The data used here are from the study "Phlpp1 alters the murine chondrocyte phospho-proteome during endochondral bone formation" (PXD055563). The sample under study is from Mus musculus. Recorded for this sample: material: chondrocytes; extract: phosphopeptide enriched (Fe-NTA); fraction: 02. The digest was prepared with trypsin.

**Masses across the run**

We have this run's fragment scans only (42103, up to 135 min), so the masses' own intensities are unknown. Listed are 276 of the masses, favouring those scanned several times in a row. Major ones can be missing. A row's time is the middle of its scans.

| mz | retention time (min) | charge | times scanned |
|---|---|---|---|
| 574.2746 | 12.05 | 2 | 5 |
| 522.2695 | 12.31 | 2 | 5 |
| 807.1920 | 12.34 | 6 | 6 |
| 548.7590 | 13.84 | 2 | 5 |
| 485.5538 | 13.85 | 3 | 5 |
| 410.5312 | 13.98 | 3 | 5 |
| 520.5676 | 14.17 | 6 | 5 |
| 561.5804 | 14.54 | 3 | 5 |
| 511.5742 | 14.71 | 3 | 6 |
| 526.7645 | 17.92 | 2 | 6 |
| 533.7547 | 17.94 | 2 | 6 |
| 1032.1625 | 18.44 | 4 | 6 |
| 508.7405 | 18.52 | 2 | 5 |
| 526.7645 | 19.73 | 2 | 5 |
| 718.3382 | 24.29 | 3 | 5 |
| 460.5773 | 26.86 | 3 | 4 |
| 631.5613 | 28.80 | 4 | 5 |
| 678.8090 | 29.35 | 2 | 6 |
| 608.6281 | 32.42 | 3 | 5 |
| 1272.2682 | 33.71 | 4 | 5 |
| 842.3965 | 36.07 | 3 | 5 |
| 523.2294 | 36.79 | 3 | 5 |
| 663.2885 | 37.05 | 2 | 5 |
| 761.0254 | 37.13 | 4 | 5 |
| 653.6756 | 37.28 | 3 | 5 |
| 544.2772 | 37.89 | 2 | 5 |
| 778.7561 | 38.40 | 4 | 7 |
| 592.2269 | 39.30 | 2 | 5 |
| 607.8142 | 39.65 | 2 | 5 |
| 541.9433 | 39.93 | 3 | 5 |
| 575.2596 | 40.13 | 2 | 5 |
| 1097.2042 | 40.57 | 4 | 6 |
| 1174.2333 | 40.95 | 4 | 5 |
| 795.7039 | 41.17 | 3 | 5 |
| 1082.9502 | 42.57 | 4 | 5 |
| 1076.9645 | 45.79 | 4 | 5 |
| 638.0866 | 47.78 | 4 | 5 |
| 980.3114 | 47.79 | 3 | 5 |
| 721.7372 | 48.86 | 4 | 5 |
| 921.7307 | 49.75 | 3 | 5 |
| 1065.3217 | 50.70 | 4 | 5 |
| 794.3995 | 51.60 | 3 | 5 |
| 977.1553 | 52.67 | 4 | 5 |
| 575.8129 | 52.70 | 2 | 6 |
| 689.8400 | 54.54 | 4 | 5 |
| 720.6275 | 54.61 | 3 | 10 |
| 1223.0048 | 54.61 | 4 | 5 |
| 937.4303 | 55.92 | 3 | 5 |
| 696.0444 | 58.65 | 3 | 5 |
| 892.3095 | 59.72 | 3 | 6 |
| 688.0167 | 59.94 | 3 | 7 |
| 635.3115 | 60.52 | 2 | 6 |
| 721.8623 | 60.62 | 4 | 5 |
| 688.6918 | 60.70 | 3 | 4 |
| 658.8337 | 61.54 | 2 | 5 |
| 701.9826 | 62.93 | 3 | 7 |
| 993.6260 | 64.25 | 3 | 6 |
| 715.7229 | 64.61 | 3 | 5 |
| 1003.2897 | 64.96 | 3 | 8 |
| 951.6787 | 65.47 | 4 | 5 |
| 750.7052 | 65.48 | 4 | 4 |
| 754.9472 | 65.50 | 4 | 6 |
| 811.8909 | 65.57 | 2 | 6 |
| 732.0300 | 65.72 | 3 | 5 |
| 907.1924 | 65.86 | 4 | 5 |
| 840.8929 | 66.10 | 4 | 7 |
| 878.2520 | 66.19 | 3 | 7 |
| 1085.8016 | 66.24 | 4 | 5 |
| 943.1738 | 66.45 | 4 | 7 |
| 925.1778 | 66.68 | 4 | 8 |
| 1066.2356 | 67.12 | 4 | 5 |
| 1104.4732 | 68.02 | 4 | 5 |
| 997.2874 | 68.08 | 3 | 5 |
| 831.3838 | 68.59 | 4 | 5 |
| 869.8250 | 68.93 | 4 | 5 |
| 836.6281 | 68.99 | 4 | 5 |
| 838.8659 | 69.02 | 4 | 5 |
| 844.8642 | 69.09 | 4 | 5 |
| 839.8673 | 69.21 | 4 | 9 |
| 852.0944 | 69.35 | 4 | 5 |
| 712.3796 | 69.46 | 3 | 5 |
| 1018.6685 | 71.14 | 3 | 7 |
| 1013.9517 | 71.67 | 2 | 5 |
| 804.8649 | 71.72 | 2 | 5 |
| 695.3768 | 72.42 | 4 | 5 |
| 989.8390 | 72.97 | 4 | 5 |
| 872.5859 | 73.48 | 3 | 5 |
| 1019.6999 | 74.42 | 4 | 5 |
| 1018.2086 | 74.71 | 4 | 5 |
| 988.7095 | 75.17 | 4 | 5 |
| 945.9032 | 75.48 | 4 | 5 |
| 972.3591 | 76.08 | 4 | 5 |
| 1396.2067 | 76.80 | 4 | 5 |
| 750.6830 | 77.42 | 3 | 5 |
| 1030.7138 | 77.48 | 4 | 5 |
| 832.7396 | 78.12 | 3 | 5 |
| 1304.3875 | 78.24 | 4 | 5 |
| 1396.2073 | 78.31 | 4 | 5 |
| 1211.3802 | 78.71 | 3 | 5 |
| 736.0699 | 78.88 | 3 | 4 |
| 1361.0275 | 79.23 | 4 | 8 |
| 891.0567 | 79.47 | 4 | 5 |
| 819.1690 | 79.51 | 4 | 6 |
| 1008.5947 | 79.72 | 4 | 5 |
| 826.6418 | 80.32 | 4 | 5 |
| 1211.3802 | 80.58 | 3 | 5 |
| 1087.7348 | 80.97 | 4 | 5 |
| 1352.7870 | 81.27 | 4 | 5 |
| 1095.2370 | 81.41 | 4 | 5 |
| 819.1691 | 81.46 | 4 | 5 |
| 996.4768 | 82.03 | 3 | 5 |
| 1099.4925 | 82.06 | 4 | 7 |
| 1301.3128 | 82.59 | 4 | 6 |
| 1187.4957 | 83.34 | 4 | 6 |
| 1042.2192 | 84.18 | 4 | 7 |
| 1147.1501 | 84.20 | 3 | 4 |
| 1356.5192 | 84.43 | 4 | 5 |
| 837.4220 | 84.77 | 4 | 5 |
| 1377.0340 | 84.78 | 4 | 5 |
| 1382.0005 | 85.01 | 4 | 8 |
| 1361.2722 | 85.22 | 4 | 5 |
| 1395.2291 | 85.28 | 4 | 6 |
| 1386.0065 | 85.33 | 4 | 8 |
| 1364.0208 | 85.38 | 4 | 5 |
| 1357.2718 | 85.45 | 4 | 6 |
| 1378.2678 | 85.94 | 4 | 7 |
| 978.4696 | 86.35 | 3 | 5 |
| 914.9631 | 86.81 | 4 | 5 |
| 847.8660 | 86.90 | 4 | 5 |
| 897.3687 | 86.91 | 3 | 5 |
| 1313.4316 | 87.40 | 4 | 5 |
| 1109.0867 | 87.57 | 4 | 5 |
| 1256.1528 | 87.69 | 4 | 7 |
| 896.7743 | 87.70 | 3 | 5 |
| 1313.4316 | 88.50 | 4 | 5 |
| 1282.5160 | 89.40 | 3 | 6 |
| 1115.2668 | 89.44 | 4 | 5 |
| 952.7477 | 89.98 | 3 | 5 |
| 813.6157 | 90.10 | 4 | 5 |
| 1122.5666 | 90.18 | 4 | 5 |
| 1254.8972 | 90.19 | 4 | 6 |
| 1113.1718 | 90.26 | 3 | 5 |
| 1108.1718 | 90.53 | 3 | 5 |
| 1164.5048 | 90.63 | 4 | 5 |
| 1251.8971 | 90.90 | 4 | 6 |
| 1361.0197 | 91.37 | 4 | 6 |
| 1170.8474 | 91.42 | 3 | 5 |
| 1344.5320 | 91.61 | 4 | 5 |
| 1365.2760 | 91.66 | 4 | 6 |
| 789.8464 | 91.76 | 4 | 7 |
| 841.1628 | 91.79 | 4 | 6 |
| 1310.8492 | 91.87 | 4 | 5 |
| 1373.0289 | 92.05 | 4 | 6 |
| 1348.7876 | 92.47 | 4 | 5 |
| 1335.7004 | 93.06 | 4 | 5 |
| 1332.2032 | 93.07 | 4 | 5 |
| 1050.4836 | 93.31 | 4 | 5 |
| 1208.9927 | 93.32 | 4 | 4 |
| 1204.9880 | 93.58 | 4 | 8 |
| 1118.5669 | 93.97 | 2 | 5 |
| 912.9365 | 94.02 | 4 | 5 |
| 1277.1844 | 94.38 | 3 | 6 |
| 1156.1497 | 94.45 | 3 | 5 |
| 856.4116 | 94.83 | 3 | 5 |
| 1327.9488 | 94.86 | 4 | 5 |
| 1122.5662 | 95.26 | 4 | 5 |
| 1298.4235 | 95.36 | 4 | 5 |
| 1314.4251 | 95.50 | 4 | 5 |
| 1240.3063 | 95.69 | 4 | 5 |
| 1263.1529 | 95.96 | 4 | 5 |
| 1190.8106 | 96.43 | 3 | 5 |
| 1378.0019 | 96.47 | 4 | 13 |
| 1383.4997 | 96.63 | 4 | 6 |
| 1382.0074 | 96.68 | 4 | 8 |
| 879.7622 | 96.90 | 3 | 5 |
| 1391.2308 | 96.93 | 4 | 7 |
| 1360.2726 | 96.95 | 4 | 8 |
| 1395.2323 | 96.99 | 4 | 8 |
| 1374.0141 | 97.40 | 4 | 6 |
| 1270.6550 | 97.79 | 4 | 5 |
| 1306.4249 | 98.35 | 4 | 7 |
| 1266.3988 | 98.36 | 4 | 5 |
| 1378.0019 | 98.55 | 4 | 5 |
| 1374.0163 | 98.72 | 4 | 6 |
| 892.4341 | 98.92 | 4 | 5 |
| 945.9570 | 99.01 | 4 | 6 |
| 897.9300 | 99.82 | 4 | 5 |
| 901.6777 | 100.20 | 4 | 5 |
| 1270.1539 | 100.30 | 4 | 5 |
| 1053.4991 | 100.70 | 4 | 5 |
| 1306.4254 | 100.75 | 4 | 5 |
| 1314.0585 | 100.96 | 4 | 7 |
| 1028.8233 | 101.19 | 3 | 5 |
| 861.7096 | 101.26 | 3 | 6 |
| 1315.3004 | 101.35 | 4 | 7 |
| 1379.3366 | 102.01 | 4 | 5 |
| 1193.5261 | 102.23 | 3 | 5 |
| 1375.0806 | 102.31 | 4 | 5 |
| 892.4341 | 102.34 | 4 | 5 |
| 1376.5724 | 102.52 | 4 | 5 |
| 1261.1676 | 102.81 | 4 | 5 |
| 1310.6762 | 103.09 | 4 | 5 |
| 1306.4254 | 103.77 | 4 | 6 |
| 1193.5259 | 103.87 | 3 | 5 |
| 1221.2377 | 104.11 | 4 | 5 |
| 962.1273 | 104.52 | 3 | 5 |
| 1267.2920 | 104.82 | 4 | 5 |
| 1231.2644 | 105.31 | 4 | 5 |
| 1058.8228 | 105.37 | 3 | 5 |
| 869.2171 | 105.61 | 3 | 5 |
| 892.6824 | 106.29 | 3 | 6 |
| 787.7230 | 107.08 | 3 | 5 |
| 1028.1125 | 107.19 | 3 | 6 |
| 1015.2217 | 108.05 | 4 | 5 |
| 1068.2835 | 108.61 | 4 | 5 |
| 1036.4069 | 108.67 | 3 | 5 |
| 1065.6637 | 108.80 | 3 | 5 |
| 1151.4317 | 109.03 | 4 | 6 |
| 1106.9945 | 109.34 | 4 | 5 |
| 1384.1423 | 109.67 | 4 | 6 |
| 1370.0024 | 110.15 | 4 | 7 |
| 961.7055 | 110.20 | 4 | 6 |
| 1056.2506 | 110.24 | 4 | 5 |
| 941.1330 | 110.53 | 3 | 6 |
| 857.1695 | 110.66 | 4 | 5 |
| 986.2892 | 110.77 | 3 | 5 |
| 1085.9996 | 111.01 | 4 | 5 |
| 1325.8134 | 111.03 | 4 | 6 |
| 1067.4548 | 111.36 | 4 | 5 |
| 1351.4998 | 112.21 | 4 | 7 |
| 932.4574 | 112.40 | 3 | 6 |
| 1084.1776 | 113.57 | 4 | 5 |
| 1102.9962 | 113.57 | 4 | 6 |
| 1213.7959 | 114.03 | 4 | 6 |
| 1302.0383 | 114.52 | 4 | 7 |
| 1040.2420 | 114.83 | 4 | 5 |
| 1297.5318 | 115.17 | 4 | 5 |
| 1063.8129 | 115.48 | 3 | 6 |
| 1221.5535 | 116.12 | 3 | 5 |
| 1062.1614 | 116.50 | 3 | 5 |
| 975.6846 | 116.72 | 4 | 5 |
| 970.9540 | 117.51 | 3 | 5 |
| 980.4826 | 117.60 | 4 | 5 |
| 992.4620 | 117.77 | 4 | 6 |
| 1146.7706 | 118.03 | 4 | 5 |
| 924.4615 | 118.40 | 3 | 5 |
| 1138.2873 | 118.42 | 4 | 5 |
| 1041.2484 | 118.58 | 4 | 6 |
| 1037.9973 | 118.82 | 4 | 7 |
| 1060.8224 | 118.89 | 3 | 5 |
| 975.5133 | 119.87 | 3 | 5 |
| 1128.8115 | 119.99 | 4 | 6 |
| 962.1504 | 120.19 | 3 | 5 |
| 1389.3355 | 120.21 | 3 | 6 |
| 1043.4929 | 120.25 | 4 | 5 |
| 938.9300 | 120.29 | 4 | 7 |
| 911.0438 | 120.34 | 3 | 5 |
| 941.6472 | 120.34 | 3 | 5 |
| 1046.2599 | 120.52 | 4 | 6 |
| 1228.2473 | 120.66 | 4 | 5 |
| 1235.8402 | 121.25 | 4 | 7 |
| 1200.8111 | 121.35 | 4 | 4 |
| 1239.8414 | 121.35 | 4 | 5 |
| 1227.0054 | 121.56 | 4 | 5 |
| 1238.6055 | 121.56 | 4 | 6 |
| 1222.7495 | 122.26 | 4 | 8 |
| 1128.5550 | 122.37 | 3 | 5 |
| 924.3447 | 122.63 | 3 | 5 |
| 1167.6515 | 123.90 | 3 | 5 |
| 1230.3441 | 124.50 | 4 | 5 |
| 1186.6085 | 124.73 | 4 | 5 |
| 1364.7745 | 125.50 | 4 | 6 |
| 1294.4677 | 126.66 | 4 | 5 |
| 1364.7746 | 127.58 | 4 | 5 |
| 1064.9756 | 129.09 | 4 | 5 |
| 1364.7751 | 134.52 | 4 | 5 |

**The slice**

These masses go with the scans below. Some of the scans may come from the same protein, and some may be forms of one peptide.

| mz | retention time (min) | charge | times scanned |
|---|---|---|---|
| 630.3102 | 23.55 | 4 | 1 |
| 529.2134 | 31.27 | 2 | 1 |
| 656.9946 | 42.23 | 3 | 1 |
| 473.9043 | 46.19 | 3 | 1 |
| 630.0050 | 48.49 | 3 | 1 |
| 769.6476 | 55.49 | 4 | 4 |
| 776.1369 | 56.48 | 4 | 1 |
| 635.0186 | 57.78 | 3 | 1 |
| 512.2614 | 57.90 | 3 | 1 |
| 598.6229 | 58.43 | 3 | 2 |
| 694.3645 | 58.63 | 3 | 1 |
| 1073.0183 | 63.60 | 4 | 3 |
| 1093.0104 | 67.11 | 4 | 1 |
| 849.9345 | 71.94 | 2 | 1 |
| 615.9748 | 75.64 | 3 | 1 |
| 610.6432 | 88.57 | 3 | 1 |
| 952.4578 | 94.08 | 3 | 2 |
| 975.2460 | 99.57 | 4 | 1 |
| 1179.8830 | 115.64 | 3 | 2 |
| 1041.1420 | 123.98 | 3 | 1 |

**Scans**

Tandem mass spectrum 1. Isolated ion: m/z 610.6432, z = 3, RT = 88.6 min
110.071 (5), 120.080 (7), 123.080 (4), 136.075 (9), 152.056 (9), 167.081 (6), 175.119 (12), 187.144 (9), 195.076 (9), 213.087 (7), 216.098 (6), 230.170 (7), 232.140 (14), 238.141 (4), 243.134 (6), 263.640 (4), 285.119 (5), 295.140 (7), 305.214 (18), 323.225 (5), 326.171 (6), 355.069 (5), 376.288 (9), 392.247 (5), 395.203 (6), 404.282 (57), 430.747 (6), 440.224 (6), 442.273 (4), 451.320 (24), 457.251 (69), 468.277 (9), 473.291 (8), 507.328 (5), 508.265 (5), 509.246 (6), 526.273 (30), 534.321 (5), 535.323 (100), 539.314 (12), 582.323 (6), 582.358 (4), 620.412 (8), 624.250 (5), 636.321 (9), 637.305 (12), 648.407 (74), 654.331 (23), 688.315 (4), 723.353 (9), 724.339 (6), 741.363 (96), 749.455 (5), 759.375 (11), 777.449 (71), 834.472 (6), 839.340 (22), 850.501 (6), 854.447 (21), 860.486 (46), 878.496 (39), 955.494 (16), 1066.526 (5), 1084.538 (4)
Peak annotations:
ion	m/z
y1+	175.119
y2+	232.140
y4+	457.251
y5+	624.250
y7+	839.340
b1+	404.282
b2+	535.323
b3+	648.407
b4+	777.449
b5+	878.496
y4-NH3+	440.224
y5-H3PO4+	526.273
y5-H3PO4++	263.640
y6-H3PO4+	654.331
y7-H3PO4+	741.363
y8-H3PO4+	854.447
y9-H3PO4+	955.494
y10-H3PO4+	1084.538
b5-H2O+	860.486
a1+	376.288
a2+	507.328
a3+	620.412
a4+	749.455
a5+	850.501
internal SQ	216.098
internal LE	243.134
cleaved tag	305.214
Peptide call: [+304.2071]-VMLETLSQS[+79.9663]PQGR (prob. 0.99)
From: Poly(rC)-binding protein 1 (Pcbp1, P60335)

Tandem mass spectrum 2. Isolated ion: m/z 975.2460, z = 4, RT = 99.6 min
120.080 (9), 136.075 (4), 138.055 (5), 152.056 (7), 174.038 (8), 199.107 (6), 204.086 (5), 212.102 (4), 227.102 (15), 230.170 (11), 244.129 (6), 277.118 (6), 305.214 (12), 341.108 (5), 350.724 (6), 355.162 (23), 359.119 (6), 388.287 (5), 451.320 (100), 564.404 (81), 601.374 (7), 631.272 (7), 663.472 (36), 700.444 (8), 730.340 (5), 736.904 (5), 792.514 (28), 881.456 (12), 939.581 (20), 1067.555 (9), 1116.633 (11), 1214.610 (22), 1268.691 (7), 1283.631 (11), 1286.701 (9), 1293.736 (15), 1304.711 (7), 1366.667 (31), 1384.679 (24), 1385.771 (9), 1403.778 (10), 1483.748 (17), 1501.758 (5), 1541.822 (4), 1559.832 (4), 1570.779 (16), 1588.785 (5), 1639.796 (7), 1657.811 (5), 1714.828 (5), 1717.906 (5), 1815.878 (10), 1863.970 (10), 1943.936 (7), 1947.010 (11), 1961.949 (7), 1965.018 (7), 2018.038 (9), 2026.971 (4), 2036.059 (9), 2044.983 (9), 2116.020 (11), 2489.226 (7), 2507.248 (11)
Peak annotations:
ion	m/z
y1+	451.320
y2+	564.404
y3+	663.472
y4+	792.514
y5+	939.581
y8+	1293.736
b8+	1214.610
b11+	1501.758
b12+	1588.785
b16+	1961.949
b7-H2O+	1067.555
b9-H2O+	1283.631
b10-H2O+	1384.679
b11-H2O+	1483.748
b12-H2O+	1570.779
b13-H2O+	1657.811
b14-H2O+	1714.828
b15-H2O+	1815.878
b16-H2O+	1943.936
b17-H2O+	2044.983
b18-H2O+	2116.020
internal PE-CO	199.107
internal PE	227.102
internal FE	277.118
internal PEQ	355.162
internal QDD	359.119
internal PEQFE	631.272
internal PEQFEV	730.340
imm. F	120.080
cleaved tag	305.214
Peptide call: [+304.2071]-RC[+47.9847]SVTSVESTVSSGTQTAIQDDPEQFEVIK[+304.2071] (prob. 0.35); alternatively another sequence or form (prob. 0.65)
From: Brefeldin A-inhibited guanine nucleotide-exchange protein 2 (Arfgef2, A2A5R2), if the peptide is right

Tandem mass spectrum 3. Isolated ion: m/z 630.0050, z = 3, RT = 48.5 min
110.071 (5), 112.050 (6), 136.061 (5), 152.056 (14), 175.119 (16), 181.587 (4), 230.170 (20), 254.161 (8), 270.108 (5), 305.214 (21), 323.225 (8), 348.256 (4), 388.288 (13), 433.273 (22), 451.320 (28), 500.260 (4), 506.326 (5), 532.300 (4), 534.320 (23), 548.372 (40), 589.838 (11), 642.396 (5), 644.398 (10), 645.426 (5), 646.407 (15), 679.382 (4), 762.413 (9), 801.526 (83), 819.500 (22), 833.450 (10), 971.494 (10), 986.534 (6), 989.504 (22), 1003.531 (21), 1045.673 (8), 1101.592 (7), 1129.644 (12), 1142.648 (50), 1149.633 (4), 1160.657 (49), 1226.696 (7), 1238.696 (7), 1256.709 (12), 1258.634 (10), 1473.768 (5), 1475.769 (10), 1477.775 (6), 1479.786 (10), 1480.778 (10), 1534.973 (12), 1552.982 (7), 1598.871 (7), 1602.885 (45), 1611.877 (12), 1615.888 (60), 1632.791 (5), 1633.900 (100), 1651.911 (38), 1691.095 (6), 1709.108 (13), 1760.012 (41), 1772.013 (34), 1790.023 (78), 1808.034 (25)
Peak annotations:
ion	m/z
y1+	451.320
y2+	548.372
y4+	801.526
b1+	433.273
b2+	534.320
b4+	762.413
b5+	833.450
y9-H3PO4+	1256.709
y10-H3PO4++	679.382
b7-H3PO4+	989.504
a2+	506.326
cleaved tag	305.214
Peptide call: [+304.2071]-QTPMASS[+79.9663]PRPK[+304.2071] (prob. 0.90); alternatively [+304.2071]-QTPMAS[+79.9663]SPRPK[+304.2071] (prob. 0.10)
These differ only in where the modification sits.
From: Heterochromatin protein 1-binding protein 3 (Hp1bp3, Q3TEA8)

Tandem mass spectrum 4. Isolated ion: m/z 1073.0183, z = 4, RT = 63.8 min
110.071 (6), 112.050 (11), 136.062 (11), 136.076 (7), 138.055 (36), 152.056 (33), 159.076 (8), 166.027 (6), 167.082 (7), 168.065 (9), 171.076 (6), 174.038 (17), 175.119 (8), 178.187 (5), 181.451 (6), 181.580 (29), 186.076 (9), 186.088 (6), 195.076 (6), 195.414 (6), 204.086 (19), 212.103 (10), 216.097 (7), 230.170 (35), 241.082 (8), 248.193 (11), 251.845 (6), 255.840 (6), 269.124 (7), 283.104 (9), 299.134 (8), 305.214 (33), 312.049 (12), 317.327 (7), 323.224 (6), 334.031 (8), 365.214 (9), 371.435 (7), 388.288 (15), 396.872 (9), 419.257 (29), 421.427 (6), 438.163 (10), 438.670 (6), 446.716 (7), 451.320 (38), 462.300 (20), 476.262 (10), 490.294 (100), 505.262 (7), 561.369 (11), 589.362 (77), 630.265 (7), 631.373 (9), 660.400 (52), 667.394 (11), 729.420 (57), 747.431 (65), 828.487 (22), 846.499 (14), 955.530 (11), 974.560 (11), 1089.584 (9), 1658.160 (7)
Peak annotations:
ion	m/z
y1+	451.320
y3+	667.394
b1+	419.257
b2+	490.294
b3+	589.362
b4+	660.400
b5+	747.431
b6+	846.499
b7+	974.560
b8+	1089.584
b5-H2O+	729.420
b6-H2O+	828.487
a2+	462.300
a3+	561.369
internal AS	159.076
internal NA	186.088
internal GPG	212.103
internal SGA	216.097
internal GPGG	269.124
cleaved tag	305.214
Peptide call: [+304.2071]-NAVASVQN[+0.9840]GPGGGT[+79.9663]SSSSIGNASK[+304.2071]SDESGAEETDK[+304.2071] (prob. 0.85); alternatively another sequence or form (prob. 0.15)
From: THO complex subunit 2 (Thoc2, B1AZI6)

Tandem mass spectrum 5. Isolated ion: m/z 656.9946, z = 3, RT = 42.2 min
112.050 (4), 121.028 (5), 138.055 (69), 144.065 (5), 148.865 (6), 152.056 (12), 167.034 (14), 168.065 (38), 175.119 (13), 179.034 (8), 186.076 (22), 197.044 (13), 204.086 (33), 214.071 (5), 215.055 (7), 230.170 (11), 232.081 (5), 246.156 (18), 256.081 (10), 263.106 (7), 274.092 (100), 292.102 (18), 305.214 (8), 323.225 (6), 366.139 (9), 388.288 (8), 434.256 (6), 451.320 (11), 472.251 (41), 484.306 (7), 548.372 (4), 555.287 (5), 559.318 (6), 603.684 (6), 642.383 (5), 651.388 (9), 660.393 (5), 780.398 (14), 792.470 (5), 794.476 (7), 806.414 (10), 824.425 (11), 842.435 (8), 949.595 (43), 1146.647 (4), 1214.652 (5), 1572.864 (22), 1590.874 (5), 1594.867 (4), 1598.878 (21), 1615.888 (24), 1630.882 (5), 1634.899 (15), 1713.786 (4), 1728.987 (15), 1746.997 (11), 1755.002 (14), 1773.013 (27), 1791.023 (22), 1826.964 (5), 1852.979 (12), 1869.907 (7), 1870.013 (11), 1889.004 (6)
Peak annotations:
ion	m/z
y1+	175.119
y2+	246.156
y4+	472.251
b1+	434.256
y5-H3PO4+	555.287
y8-H3PO4+	824.425
b3-H3PO4+	949.595
cleaved tag	305.214
Peptide call: [+304.2071]-EK[+304.2071]T[+79.9663]PATT[+79.9663]PEAR (prob. 0.75); alternatively [+304.2071]-EK[+304.2071]TPAT[+79.9663]T[+79.9663]PEAR (prob. 0.20)
These differ only in where the modification sits.
From: THO complex subunit 2 (Thoc2, B1AZI6)

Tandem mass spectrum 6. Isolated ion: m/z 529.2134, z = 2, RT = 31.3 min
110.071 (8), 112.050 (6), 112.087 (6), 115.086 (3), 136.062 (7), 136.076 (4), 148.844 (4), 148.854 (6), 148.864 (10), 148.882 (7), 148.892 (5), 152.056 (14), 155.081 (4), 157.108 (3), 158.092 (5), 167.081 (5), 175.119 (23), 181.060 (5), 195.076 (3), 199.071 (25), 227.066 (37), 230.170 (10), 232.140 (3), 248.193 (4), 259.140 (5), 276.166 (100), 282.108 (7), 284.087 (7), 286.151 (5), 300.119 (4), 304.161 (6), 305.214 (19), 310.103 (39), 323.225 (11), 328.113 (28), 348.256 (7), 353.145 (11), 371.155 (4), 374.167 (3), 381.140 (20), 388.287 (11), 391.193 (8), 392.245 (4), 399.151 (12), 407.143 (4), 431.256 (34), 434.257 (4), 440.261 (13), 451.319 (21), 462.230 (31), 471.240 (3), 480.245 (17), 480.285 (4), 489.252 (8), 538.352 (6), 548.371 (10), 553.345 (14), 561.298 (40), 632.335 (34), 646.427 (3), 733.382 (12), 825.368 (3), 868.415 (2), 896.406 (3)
Peak annotations:
ion	m/z
y1+	175.119
y2+	276.166
y3+	391.193
y4+	462.230
y5+	561.298
y6+	632.335
y7+	733.382
y1-H2O+	157.108
y1-NH3+	158.092
y2-NH3+	259.140
y3-NH3+	374.167
b2-H3PO4+	227.066
b3-H3PO4+	328.113
b4-H3PO4+	399.151
imm. R-NH3	112.087
Peptide call: [+42.0106]-S[+79.9663]DTAVADTR (prob. 0.95)
From: Sorting nexin-12 (Snx12, O70493)

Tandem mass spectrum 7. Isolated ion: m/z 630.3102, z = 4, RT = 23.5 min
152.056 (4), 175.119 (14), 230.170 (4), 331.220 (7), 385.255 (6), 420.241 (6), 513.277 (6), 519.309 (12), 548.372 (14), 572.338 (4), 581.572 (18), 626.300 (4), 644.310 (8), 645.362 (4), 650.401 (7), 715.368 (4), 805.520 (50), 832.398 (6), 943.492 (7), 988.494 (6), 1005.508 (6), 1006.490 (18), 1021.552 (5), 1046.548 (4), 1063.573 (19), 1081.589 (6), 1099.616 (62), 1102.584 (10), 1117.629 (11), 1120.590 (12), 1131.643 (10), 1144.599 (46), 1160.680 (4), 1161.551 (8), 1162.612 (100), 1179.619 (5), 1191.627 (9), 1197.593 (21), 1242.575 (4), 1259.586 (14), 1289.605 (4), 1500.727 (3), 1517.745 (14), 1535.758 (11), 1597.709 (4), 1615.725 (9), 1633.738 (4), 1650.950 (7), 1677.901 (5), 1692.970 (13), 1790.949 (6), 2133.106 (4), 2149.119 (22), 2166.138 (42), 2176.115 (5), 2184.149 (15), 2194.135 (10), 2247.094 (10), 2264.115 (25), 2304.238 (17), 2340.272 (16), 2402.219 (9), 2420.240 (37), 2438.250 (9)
Peak annotations:
ion	m/z
y2+	548.372
y4+	805.520
y7+	1131.643
b1+	420.241
y12-H3PO4+	1677.901
b3-H3PO4+	645.362
b8-H3PO4+	1289.605
b10-H3PO4+	1500.727
b11-H3PO4+	1615.725
Peptide call: [+304.2071]-DRS[+79.9663]PHRSS[+79.9663]PNDTRPK[+304.2071] (prob. 0.70); alternatively [+304.2071]-DRS[+79.9663]PHRS[+79.9663]SPNDTRPK[+304.2071] (prob. 0.15); alternatively another sequence or form (prob. 0.15)
These differ only in where the modification sits.
From: PHD finger protein 6 (Phf6, Q9D4J7)

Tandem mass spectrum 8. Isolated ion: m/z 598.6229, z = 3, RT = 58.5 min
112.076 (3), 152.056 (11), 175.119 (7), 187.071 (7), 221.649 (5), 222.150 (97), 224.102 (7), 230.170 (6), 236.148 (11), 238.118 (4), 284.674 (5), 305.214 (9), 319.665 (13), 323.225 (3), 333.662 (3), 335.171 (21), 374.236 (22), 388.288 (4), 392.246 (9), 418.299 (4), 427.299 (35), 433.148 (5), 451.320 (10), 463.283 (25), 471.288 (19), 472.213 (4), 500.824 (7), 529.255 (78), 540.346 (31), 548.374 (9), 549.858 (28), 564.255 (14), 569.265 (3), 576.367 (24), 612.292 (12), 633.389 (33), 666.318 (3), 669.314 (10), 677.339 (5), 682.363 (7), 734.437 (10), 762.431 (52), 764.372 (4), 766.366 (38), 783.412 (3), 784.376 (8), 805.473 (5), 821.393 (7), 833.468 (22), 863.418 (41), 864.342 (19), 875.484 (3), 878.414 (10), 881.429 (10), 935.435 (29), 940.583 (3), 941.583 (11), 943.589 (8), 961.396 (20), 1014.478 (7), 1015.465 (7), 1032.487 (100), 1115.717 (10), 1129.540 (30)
Peak annotations:
ion	m/z
y1+	175.119
y4+	529.255
y7+	864.342
y8+	961.396
b1+	392.246
b2+	463.283
b3+	576.367
b4+	633.389
b5+	762.431
b6+	833.468
y5-H3PO4+	612.292
y6-H3PO4+	669.314
y7-H3PO4+	766.366
y8-H3PO4+	863.418
a3+	548.374
a5+	734.437
a6+	805.473
internal PPGT[+79.9663]	433.148
cleaved tag	305.214
Peptide call: [+304.2071]-SALGEAPPGT[+79.9663]PPC[+57.0215]R (prob. 0.99)
From: Zinc finger protein 428 (Znf428, Q8C1M2)

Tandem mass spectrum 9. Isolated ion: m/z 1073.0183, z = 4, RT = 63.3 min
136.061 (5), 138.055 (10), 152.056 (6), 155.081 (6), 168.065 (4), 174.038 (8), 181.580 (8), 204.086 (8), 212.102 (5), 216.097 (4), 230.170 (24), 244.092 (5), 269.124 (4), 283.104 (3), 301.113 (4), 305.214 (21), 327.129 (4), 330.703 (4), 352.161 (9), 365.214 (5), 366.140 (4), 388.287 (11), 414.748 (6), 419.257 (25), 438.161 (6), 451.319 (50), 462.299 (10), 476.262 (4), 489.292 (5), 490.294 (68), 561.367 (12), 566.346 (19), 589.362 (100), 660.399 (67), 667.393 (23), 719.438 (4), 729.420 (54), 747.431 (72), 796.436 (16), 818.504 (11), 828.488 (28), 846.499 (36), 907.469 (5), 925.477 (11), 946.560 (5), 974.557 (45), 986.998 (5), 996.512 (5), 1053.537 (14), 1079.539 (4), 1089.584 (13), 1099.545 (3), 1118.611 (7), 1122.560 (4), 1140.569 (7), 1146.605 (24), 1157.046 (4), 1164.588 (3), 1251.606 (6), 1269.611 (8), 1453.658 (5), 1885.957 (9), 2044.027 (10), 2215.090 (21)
Same precursor as scan 4. A modification may sit on another residue here, which would move the fragments between the two sites. Recurring here: scan 4's b3+, b4+, b5+, b6+, b7+, b8+, y1+ and y3+.
Peak annotations:
ion	m/z
y1+	451.319
y2+	566.346
y3+	667.393
y4+	796.436
y5+	925.477
y6+	996.512
y7+	1053.537
y8+	1140.569
y9+	1269.611
y16++	1157.046
b1+	419.257
b2+	490.294
b3+	589.362
b4+	660.399
b5+	747.431
b6+	846.499
b7+	974.557
b8+	1089.584
b9+	1146.605
y5-H2O+	907.469
y8-H2O+	1122.560
y9-H2O+	1251.606
y11-H2O+	1453.658
y12-H2O+	1885.957
y13-H3PO4++	986.998
y14-H3PO4+	2044.027
y15-H3PO4++	1079.539
y16-H3PO4+	2215.090
y17-H3PO4++	1164.588
b5-H2O+	729.420
b6-H2O+	828.488
a2+	462.299
a3+	561.367
a5+	719.438
a6+	818.504
a7+	946.560
a9+	1118.611
internal GP	155.081
internal GPG	212.102
internal GGT	216.097
internal QN[+0.9840]	244.092
internal GPGG	269.124
internal QN[+0.9840]G	301.113
internal N[+0.9840]GPG	327.129
cleaved tag	305.214
Peptide call: [+304.2071]-NAVASVQN[+0.9840]GPGGGTSSSSIGNAS[+79.9663]K[+304.2071]SDESGAEETDK[+304.2071] (prob. 0.90)
From: THO complex subunit 2 (Thoc2, B1AZI6)

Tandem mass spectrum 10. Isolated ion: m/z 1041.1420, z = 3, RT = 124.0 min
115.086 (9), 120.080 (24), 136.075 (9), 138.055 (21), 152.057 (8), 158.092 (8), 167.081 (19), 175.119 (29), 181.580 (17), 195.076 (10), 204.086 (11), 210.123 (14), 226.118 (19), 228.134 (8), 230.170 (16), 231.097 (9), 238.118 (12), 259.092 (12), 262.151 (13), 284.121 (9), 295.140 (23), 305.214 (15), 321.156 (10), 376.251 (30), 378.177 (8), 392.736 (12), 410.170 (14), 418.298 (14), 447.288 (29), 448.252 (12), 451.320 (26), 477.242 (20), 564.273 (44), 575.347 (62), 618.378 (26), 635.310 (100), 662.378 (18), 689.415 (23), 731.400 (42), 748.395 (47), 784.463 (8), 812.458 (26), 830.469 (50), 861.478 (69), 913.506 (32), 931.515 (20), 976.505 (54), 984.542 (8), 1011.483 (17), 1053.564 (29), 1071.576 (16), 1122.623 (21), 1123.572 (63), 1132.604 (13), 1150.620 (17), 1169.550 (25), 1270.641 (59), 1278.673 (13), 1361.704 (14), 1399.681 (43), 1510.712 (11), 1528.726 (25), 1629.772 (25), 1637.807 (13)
Peak annotations:
ion	m/z
y1+	175.119
y2+	262.151
y4+	477.242
y5+	564.273
y6+	635.310
y7+	748.395
y8+	861.478
y9+	976.505
y10+	1123.572
y11+	1270.641
y12+	1399.681
y13+	1528.726
y14+	1629.772
b1+	376.251
b2+	447.288
b3+	575.347
b4+	662.378
y1-NH3+	158.092
y13-H2O+	1510.712
b5-H3PO4+	731.400
b6-H3PO4+	830.469
b7-H3PO4+	931.515
b7-H2O+	1011.483
b9-H3PO4+	1169.550
internal PQ	226.118
internal TE	231.097
internal EE	259.092
internal FFD	410.170
imm. F	120.080
cleaved tag	305.214
Peptide call: [+304.2071]-AAQSS[+79.9663]VTAS[+79.9663]PQTEEFFDLIASSQSR (prob. 0.95)
From: G-protein-signaling modulator 1 (Gpsm1, Q6IR34)

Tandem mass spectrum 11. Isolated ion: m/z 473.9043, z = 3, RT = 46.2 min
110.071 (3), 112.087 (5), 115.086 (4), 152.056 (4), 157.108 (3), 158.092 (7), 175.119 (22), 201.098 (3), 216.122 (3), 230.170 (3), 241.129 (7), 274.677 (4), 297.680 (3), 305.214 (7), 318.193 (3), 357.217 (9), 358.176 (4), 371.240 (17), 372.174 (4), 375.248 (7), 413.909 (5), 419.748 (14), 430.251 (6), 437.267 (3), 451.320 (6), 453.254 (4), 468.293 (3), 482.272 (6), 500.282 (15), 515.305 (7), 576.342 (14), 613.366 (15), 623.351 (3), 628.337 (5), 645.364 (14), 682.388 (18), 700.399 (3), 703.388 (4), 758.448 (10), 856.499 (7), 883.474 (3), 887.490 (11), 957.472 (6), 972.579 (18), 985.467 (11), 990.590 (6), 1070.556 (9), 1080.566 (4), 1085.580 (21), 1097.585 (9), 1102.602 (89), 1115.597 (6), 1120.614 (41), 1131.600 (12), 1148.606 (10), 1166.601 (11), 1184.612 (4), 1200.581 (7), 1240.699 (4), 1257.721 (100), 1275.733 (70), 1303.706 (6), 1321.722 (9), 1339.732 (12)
Peak annotations:
ion	m/z
y1+	175.119
b2+	576.342
b3++	372.174
b5+	985.467
y1-H2O+	157.108
y1-NH3+	158.092
y3-CH4SO+	371.240
y4-CH4SO+	500.282
y5-CH4SO+	613.366
b3-H3PO4+	645.364
b4-H3PO4+	758.448
b5-H3PO4+	887.490
a5+	957.472
imm. R-NH3	112.087
cleaved tag	305.214
Peptide call: [+304.2071]-DRS[+79.9663]LEIM[+15.9949]R (prob. 0.90)
From: Secreted phosphoprotein 24 (Spp2, Q8K1I3)

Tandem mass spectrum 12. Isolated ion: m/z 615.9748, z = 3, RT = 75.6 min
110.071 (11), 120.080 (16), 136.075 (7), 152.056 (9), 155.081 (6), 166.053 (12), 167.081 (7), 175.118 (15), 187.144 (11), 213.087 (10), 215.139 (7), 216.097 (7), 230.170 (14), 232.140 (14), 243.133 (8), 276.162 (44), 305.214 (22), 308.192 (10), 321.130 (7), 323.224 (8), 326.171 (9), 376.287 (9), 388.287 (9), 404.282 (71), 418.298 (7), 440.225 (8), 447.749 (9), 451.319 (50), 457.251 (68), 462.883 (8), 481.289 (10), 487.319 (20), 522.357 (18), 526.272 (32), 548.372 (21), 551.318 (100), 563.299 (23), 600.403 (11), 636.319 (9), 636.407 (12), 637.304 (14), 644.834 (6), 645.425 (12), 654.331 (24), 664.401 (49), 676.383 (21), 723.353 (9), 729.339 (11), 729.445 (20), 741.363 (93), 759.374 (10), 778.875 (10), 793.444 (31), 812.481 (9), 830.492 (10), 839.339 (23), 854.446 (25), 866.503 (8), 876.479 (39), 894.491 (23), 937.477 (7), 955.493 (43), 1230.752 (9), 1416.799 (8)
Relative to scan 1, this peptide measures about 15.99 Da heavier. Recurring here: that scan's b1+, y1+, y2+, y4+ and y7+. Moved by the same mass: scan 1's b2+ to 551.318, b3+ to 664.401, b4+ to 793.444, b5+ to 894.491.
Peak annotations:
ion	m/z
y1+	175.118
y2+	232.140
y4+	457.251
y7+	839.339
b1+	404.282
b2+	551.318
b3+	664.401
b4+	793.444
b5+	894.491
y4-NH3+	440.225
y5-H3PO4+	526.272
y6-H3PO4+	654.331
y7-H3PO4+	741.363
y8-H3PO4+	854.446
y9-H3PO4+	955.493
b2-CH4SO+	487.319
b3-CH4SO+	600.403
b4-CH4SO+	729.445
b5-CH4SO+	830.492
b5-H2O+	876.479
a1+	376.287
a3+	636.407
internal TL-CO	187.144
internal TL	215.139
internal SQ	216.097
internal LE	243.133
cleaved tag	305.214
Peptide call: [+304.2071]-VM[+15.9949]LETLSQS[+79.9663]PQGR (prob. 0.99)
From: Poly(rC)-binding protein 1 (Pcbp1, P60335)

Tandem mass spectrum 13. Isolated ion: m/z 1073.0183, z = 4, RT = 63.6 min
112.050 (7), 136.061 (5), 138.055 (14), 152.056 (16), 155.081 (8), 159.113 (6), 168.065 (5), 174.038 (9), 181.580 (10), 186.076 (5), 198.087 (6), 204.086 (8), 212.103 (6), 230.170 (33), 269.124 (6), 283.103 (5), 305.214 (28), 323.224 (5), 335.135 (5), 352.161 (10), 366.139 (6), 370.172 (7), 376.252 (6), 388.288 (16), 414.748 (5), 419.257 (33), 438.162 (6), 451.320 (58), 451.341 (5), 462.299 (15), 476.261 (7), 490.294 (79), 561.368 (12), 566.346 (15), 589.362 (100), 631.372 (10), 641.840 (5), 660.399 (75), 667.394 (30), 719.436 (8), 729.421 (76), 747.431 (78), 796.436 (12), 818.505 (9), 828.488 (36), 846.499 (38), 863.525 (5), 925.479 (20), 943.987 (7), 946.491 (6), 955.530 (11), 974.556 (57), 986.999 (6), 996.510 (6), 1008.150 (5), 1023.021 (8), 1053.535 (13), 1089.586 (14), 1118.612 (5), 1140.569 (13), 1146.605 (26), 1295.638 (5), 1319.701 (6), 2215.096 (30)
The same precursor as scan 4 and at about the same time. The peaks in common include scan 4's b3+, b4+, b5+, b6+, b7+, b8+, y1+ and y3+.
Peak annotations:
ion	m/z
y1+	451.320
y2+	566.346
y3+	667.394
y4+	796.436
y5+	925.479
y6+	996.510
y7+	1053.535
y8+	1140.569
b1+	419.257
b2+	490.294
b3+	589.362
b4+	660.399
b5+	747.431
b6+	846.499
b7+	974.556
b8+	1089.586
b9+	1146.605
y13-H2O++	986.999
y16-H2O+	2215.096
y20-NH3++	1295.638
b5-H2O+	729.421
b6-H2O+	828.488
a2+	462.299
a3+	561.368
a5+	719.436
a6+	818.505
a9+	1118.612
internal GP	155.081
internal GPG	212.103
internal GPGG	269.124
cleaved tag	305.214
Peptide call: [+304.2071]-NAVASVQN[+0.9840]GPGGGT[+79.9663]SSSSIGNASK[+304.2071]SDESGAEETDK[+304.2071] (prob. 0.90)
From: THO complex subunit 2 (Thoc2, B1AZI6)

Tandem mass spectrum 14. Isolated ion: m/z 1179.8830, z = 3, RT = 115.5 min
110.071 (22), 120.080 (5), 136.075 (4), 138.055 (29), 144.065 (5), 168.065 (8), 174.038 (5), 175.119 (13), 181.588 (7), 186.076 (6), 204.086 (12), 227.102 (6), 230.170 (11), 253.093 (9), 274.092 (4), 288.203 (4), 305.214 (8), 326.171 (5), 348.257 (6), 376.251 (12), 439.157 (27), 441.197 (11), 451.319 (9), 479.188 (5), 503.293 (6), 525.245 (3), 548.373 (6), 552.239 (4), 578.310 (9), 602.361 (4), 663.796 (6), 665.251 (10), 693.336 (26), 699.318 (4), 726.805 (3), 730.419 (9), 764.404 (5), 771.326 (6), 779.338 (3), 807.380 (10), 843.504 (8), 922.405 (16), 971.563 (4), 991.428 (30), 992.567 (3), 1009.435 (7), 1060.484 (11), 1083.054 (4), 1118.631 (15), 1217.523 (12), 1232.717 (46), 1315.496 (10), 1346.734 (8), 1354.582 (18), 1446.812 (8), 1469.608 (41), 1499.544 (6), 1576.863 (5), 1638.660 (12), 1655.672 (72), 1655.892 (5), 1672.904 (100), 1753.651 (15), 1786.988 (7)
Peak annotations:
ion	m/z
y1+	175.119
y2+	288.203
y4+	503.293
y5+	602.361
y6+	730.419
y7+	843.504
y8+	971.563
y9+	1118.631
y11+	1346.734
b1+	376.251
b3+	578.310
b4+	693.336
b6+	807.380
b7+	922.405
b10+	1315.496
b14+	1753.651
b8-H3PO4+	991.428
b10-H3PO4+	1217.523
b11-H3PO4+	1354.582
b12-H3PO4+	1469.608
b14-H3PO4+	1655.672
a1+	348.257
internal PE	227.102
internal HD	253.093
internal DIP	326.171
internal HDAD	439.157
internal PEVD	441.197
internal PEHD	479.188
internal PEHDAD	665.251
imm. H	110.071
imm. F	120.080
cleaved tag	305.214
Peptide call: [+304.2071]-ASDDGGDS[+79.9663]PEHDADIPEVDLFQLQVNTLR (prob. 0.99)
From: Histone deacetylase complex subunit SAP30L (Sap30l, Q5SQF8)

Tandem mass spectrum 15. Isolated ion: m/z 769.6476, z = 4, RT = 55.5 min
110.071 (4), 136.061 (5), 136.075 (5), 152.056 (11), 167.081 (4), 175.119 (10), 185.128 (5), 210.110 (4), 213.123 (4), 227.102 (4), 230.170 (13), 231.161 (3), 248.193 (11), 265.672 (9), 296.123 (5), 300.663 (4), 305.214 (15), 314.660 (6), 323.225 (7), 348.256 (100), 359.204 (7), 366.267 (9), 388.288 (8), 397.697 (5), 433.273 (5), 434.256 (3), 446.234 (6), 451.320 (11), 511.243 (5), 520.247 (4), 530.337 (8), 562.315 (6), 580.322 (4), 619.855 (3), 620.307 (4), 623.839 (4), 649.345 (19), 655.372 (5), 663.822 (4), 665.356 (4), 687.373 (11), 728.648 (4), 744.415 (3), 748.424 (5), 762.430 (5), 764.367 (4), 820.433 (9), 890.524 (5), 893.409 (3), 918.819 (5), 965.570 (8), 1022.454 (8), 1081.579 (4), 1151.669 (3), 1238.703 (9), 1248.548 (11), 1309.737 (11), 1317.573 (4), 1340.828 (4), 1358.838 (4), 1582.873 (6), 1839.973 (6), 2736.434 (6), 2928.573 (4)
Peak annotations:
ion	m/z
y1+	175.119
y3+	359.204
y6+	965.570
y8+	1151.669
y9+	1238.703
y9++	619.855
y10+	1309.737
y10++	655.372
y12++	748.424
y13+	1582.873
b1++	231.161
b2++	314.660
y16-CH4SO+	1839.973
b2-H3PO4+	530.337
b2-H3PO4++	265.672
b4-H2O++	397.697
b7-H2O++	520.247
b9-H3PO4++	580.322
b9-H2O++	620.307
b10-H3PO4++	623.839
b10-H2O++	663.822
cleaved tag	305.214
Peptide call: [+304.2071]-RS[+79.9663]PSASSLSSM[+15.9949]SSVASSVSSK[+304.2071]PSR as its M+2 isotope (prob. 0.95)
From: CAP-Gly domain-containing linker protein 1 (Clip1, Q922J3)

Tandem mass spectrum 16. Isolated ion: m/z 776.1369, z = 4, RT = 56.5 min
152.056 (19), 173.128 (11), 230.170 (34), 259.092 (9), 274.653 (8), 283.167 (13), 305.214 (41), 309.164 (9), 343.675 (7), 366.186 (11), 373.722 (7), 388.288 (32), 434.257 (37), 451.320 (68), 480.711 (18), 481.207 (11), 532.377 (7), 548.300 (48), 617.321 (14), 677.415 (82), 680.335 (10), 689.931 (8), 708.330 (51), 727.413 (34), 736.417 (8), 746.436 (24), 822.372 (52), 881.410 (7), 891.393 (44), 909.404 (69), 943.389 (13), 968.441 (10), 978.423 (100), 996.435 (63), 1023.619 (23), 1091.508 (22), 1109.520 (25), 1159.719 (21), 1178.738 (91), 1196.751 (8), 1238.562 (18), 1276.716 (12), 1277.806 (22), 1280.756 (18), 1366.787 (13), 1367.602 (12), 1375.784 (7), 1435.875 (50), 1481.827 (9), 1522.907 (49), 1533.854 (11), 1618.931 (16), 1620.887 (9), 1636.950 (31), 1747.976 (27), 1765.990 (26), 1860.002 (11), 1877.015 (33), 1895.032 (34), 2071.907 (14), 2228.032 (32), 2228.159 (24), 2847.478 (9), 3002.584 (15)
Peak annotations:
ion	m/z
y1+	451.320
y3+	677.415
y5+	1276.716
y6+	1375.784
y8+	1533.854
y9+	1620.887
b1+	434.257
b2+	548.300
b3+	708.330
b4+	822.372
b5+	909.404
b6+	996.435
b7+	1109.520
b8+	1238.562
b9+	1367.602
y4-H3PO4+	746.436
y4-H3PO4++	373.722
y5-H3PO4+	1178.738
y6-H3PO4+	1277.806
y7-H3PO4++	689.931
y8-H3PO4+	1435.875
y9-H3PO4+	1522.907
y10-H3PO4+	1636.950
y11-H3PO4+	1765.990
y12-H3PO4+	1895.032
b5-H2O+	891.393
b6-H2O+	978.423
b7-H2O+	1091.508
a3+	680.335
a5+	881.410
a6+	968.441
internal EE	259.092
internal VK[+304.2071]	532.377
cleaved tag	305.214
Peptide call: [+304.2071]-ENC[+57.0215]NSSIEENSGTVK[+304.2071]S[+79.9663]PEK[+304.2071] (prob. 0.99)
From: Nestin (Nes, Q6P5H2)

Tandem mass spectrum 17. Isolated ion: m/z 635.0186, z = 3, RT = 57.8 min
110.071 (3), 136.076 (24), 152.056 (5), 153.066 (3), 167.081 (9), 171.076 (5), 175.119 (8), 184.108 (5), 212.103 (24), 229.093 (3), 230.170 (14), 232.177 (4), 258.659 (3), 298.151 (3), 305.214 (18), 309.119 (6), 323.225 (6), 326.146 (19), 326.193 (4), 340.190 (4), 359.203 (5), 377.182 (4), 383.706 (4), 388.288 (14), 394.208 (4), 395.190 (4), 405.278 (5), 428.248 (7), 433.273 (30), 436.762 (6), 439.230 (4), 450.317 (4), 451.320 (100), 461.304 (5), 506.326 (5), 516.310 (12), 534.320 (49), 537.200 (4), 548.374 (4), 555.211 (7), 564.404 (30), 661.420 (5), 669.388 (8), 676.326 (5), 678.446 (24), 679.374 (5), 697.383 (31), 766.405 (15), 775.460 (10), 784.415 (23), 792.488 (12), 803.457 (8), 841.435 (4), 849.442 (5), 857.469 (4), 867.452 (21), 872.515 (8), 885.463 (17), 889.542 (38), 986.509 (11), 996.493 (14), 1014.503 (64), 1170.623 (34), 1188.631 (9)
Peak annotations:
ion	m/z
y1+	451.320
y2+	564.404
y3+	678.446
y4+	792.488
y5+	889.542
b1+	433.273
b2+	534.320
b3+	697.383
b4+	784.415
b5+	885.463
b6+	1014.503
y3-NH3+	661.420
y4-NH3+	775.460
y5-NH3+	872.515
y5-NH3++	436.762
b2-H2O+	516.310
b3-H2O+	679.374
b4-H2O+	766.405
b5-H2O+	867.452
b6-H2O+	996.493
a1+	405.278
a2+	506.326
a3+	669.388
a5+	857.469
a6+	986.509
internal PN-CO	184.108
internal PN	212.103
internal NN	229.093
internal PNN	326.146
internal PNNL	439.230
imm. Y	136.076
cleaved tag	305.214
Peptide call: [+304.2071]-QTYSTEPNNLK[+304.2071] (prob. 0.99)
From: Large ribosomal subunit protein eL28 (Rpl28, P41105)

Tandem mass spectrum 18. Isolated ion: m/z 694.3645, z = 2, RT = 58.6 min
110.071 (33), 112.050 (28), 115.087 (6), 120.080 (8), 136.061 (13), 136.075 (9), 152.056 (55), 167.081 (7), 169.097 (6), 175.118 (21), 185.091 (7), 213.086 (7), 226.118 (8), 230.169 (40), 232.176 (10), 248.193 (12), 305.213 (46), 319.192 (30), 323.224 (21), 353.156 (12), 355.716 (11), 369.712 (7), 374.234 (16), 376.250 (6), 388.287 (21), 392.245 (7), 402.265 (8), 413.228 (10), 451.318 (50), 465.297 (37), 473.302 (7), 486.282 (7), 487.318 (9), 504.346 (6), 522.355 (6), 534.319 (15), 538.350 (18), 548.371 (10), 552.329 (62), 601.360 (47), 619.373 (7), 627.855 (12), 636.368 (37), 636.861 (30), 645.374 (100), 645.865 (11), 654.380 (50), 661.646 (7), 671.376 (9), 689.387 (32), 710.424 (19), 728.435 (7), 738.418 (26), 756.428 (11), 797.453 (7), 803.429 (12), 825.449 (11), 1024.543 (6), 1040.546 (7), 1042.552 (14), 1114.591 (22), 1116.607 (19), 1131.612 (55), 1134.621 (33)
Peak annotations: -
Peptide call: none found

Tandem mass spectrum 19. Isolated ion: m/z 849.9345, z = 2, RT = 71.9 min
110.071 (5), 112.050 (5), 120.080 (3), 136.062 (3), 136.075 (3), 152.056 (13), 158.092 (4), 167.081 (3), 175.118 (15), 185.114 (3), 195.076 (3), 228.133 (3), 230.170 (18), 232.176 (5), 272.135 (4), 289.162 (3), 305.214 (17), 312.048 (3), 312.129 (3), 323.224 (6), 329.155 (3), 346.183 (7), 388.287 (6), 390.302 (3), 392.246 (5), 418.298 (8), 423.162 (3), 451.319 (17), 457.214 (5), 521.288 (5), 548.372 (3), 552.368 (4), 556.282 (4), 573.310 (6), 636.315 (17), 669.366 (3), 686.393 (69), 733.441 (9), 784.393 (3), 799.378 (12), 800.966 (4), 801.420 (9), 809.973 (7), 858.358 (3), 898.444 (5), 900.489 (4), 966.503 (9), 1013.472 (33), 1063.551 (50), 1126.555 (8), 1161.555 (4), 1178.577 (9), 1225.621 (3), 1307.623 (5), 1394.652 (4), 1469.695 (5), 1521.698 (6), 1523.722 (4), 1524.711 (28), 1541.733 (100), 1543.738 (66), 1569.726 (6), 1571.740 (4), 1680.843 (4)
Peak annotations:
ion	m/z
y1+	175.118
y2+	289.162
y3+	346.183
y5+	573.310
y6+	686.393
y7+	801.420
y8+	900.489
y9+	1063.551
y10+	1178.577
y11+	1307.623
b1+	392.246
b2+	521.288
b3+	636.315
b4+	799.378
b5+	898.444
b6+	1013.472
b7+	1126.555
b8+	1225.621
y1-NH3+	158.092
y2-NH3+	272.135
y3-NH3+	329.155
y4-NH3+	457.214
y5-NH3+	556.282
y6-NH3+	669.366
y7-NH3+	784.393
y10-NH3+	1161.555
internal VQ	228.133
imm. Y	136.075
cleaved tag	305.214
Peptide call: [+304.2071]-SEDYVDIVQGNR (prob. 0.99)
From: Procollagen-lysine,2-oxoglutarate 5-dioxygenase 2 (Plod2, Q9R0B9)

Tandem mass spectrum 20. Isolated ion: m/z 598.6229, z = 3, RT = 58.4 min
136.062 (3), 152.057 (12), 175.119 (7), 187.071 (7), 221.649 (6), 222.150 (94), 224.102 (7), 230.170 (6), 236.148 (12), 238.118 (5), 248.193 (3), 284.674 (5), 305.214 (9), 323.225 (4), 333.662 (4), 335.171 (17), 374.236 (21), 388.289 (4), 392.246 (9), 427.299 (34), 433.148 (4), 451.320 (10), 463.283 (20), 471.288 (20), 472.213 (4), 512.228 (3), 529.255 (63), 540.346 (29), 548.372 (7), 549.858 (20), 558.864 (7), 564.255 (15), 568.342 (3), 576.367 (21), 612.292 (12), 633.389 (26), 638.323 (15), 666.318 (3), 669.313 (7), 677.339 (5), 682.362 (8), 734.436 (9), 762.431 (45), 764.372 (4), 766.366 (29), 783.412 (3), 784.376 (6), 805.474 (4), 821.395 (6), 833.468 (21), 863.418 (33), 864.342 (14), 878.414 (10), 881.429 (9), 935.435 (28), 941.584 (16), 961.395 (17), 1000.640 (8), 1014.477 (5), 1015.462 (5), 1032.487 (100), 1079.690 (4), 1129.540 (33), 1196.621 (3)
The same precursor as scan 8 and at about the same time. Recurring here: that scan's b3+, b4+, b5+, b6+, y1+, y4+, y7+ and y8+.
Peak annotations:
ion	m/z
y1+	175.119
y4+	529.255
y7+	864.342
y8+	961.395
b1+	392.246
b2+	463.283
b3+	576.367
b4+	633.389
b5+	762.431
b6+	833.468
y4-NH3+	512.228
y5-H3PO4+	612.292
y6-H3PO4+	669.313
y7-H3PO4+	766.366
y8-H3PO4+	863.418
a3+	548.372
a5+	734.436
a6+	805.474
internal PPGT[+79.9663]	433.148
cleaved tag	305.214
Peptide call: [+304.2071]-SALGEAPPGT[+79.9663]PPC[+57.0215]R (prob. 0.99)
From: Zinc finger protein 428 (Znf428, Q8C1M2)

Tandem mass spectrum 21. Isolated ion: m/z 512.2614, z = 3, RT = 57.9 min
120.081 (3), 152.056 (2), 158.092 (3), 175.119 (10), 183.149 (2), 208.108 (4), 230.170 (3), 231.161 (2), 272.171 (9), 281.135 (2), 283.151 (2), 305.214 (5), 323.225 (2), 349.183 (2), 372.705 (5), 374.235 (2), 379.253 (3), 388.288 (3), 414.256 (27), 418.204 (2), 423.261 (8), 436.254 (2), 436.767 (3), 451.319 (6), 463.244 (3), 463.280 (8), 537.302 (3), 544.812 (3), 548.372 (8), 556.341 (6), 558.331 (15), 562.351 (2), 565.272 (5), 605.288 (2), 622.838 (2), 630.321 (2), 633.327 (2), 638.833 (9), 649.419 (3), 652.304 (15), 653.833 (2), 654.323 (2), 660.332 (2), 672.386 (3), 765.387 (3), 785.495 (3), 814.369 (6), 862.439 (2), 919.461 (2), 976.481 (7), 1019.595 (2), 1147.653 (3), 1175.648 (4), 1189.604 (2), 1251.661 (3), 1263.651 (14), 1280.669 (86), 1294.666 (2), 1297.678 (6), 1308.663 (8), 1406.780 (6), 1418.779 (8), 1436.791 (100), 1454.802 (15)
Peak annotations:
ion	m/z
y1+	175.119
y3+	349.183
b1++	231.161
b5+	785.495
b6++	436.767
b7+	1019.595
y1-NH3+	158.092
y4-H3PO4+	418.204
y5-H3PO4+	565.272
y6-H3PO4+	652.304
y7-H3PO4+	765.387
y8-H3PO4+	862.439
y9-H3PO4+	919.461
y10-H3PO4+	976.481
b3-NH3+	558.331
b8-H3PO4++	544.812
b9-H3PO4+	1175.648
imm. F	120.081
cleaved tag	305.214
Peptide call: [+304.2071]-RGGPISFS[+79.9663]SSR (prob. 0.98)
From: Myosin-10 (Myh10, Q61879)

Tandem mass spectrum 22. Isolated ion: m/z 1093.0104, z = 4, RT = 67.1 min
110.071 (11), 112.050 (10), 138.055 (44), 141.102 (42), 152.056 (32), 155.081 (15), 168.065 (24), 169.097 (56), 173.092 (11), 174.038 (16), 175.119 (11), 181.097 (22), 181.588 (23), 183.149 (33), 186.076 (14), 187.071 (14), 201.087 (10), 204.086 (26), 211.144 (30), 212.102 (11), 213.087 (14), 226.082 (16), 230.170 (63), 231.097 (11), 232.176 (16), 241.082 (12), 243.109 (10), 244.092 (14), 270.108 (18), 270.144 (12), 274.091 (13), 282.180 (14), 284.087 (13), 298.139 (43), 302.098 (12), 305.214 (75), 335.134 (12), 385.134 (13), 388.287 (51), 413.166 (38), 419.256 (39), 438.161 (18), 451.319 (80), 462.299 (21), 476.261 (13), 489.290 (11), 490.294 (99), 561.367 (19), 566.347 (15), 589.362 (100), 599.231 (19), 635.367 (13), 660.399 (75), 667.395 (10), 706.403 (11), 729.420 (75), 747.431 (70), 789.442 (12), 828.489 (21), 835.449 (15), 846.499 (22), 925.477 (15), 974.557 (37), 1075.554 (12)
Peak annotations:
ion	m/z
y1+	451.319
y2+	566.347
y3+	667.395
y5+	925.477
b1+	419.256
b2+	490.294
b3+	589.362
b4+	660.399
b5+	747.431
b6+	846.499
b7+	974.557
b5-H2O+	729.420
b6-H2O+	828.489
a2+	462.299
a3+	561.367
internal GPG	212.102
internal GNA	243.109
internal N[+0.9840]GP	270.108
internal K[+304.2071]SD	635.367
cleaved tag	305.214
Peptide call: [+304.2071]-NAVASVQN[+0.9840]GPGGGT[+79.9663]SSSSIGNAS[+79.9663]K[+304.2071]SDESGAEETDK[+304.2071] (prob. 0.20); alternatively [+304.2071]-NAVASVQNGPGGGT[+79.9663]SSSSIGN[+0.9840]AS[+79.9663]K[+304.2071]SDESGAEETDK[+304.2071] (prob. 0.05); alternatively another sequence or form (prob. 0.75)
From: THO complex subunit 2 (Thoc2, B1AZI6), if the peptide is right

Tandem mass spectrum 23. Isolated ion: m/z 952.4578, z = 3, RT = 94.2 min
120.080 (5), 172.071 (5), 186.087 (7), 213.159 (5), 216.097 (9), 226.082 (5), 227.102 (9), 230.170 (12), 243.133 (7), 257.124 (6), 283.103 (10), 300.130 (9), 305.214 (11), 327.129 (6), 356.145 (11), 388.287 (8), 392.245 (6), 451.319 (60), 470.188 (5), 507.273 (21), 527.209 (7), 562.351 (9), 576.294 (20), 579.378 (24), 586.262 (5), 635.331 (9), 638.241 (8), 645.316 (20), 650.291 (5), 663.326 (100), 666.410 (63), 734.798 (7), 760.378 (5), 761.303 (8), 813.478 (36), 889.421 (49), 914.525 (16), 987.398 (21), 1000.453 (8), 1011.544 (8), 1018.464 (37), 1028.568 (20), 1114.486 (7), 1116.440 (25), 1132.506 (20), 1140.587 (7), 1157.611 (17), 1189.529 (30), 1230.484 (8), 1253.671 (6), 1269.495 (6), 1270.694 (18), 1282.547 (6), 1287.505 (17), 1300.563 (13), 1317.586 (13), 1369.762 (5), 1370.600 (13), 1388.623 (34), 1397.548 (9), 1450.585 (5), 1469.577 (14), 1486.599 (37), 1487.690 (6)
Peak annotations:
ion	m/z
y1+	451.319
y2+	579.378
y3+	666.410
y4+	813.478
y5+	914.525
y6+	1028.568
y7+	1157.611
y8+	1270.694
y9+	1369.762
b1+	392.245
b2+	507.273
b4+	761.303
b6+	987.398
b7+	1116.440
b8+	1230.484
b9+	1287.505
b11+	1486.599
y2-NH3+	562.351
y6-NH3+	1011.544
y7-NH3+	1140.587
y8-NH3+	1253.671
b3-H3PO4+	576.294
b4-H3PO4+	663.326
b5-H3PO4+	760.378
b6-H3PO4+	889.421
b7-H3PO4+	1018.464
b8-H3PO4+	1132.506
b9-H3PO4+	1189.529
b9-H2O+	1269.495
b10-H3PO4+	1317.586
b10-H2O+	1397.548
b11-H3PO4+	1388.623
b11-NH3+	1469.577
b12-H3PO4+	1487.690
internal NG	172.071
internal GQ	186.087
internal VL	213.159
internal NT	216.097
internal PE	227.102
internal LE	243.133
internal GQA	257.124
internal NGQ	300.130
internal PEE	356.145
internal PEEN	470.188
internal PEENG	527.209
imm. F	120.080
cleaved tag	305.214
Peptide call: [+304.2071]-SDS[+79.9663]SPEENGQAVLENTFSQK[+304.2071] (prob. 0.60); alternatively [+304.2071]-SDSS[+79.9663]PEENGQAVLENTFSQK[+304.2071] (prob. 0.35)
These differ only in where the modification sits.
From: Golgb1 protein (Golgb1, B2RWW2)

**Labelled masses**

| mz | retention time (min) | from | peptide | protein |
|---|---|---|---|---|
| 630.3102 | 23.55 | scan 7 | [+304.2071]-DRS[+79.9663]PHRSS[+79.9663]PNDTRPK[+304.2071] (site uncertain) | Phf6 |
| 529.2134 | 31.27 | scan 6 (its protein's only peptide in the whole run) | [+42.0106]-S[+79.9663]DTAVADTR | Snx12 (rests on one peptide) |
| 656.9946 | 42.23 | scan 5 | [+304.2071]-EK[+304.2071]T[+79.9663]PATT[+79.9663]PEAR (site uncertain) | Thoc2 |
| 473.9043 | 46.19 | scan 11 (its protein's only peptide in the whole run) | [+304.2071]-DRS[+79.9663]LEIM[+15.9949]R | Spp2 (rests on one peptide) |
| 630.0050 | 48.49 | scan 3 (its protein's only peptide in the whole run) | [+304.2071]-QTPMASS[+79.9663]PRPK[+304.2071] (site uncertain) | Hp1bp3 (rests on one peptide) |
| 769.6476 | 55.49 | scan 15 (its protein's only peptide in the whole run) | [+304.2071]-RS[+79.9663]PSASSLSSM[+15.9949]SSVASSVSSK[+304.2071]PSR as its M+2 isotope | Clip1 (rests on one peptide) |
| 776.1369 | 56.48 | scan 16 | [+304.2071]-ENC[+57.0215]NSSIEENSGTVK[+304.2071]S[+79.9663]PEK[+304.2071] | Nes |
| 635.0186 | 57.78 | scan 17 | [+304.2071]-QTYSTEPNNLK[+304.2071] | Rpl28 |
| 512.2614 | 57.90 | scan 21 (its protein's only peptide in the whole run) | [+304.2071]-RGGPISFS[+79.9663]SSR | Myh10 (rests on one peptide) |
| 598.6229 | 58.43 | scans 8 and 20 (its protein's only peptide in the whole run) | [+304.2071]-SALGEAPPGT[+79.9663]PPC[+57.0215]R | Znf428 (rests on one peptide) |
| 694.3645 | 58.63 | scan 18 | unassigned | - |
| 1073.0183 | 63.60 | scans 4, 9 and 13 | [+304.2071]-NAVASVQN[+0.9840]GPGGGTSSSSIGNAS[+79.9663]K[+304.2071]SDESGAEETDK[+304.2071] | Thoc2 |
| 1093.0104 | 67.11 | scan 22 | [+304.2071]-NAVASVQN[+0.9840]GPGGGT[+79.9663]SSSSIGNAS[+79.9663]K[+304.2071]SDESGAEETDK[+304.2071] (only a guess) | Thoc2, if the peptide is right |
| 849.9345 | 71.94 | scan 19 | [+304.2071]-SEDYVDIVQGNR | Plod2 |
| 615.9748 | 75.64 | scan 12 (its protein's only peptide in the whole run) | [+304.2071]-VM[+15.9949]LETLSQS[+79.9663]PQGR | Pcbp1 (rests on one peptide) |
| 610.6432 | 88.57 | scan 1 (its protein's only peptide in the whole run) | [+304.2071]-VMLETLSQS[+79.9663]PQGR | Pcbp1 (rests on one peptide) |
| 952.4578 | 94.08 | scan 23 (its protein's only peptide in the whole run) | [+304.2071]-SDS[+79.9663]SPEENGQAVLENTFSQK[+304.2071] (site uncertain) | Golgb1 (rests on one peptide) |
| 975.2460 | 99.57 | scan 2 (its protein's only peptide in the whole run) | [+304.2071]-RC[+47.9847]SVTSVESTVSSGTQTAIQDDPEQFEVIK[+304.2071] (only a guess) | Arfgef2, if the peptide is right (rests on one peptide) |
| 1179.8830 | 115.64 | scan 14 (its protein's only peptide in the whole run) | [+304.2071]-ASDDGGDS[+79.9663]PEHDADIPEVDLFQLQVNTLR | Sap30l (rests on one peptide) |
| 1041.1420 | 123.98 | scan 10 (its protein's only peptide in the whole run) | [+304.2071]-AAQSS[+79.9663]VTAS[+79.9663]PQTEEFFDLIASSQSR | Gpsm1 (rests on one peptide) |

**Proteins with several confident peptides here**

- Scans 4, 5, 9 and 13: 2 peptides of THO complex subunit 2 (Thoc2, B1AZI6). These scans cover residues 1195-1229 and 1283-1293 of its 1594 residues. Scan 22 may belong here too.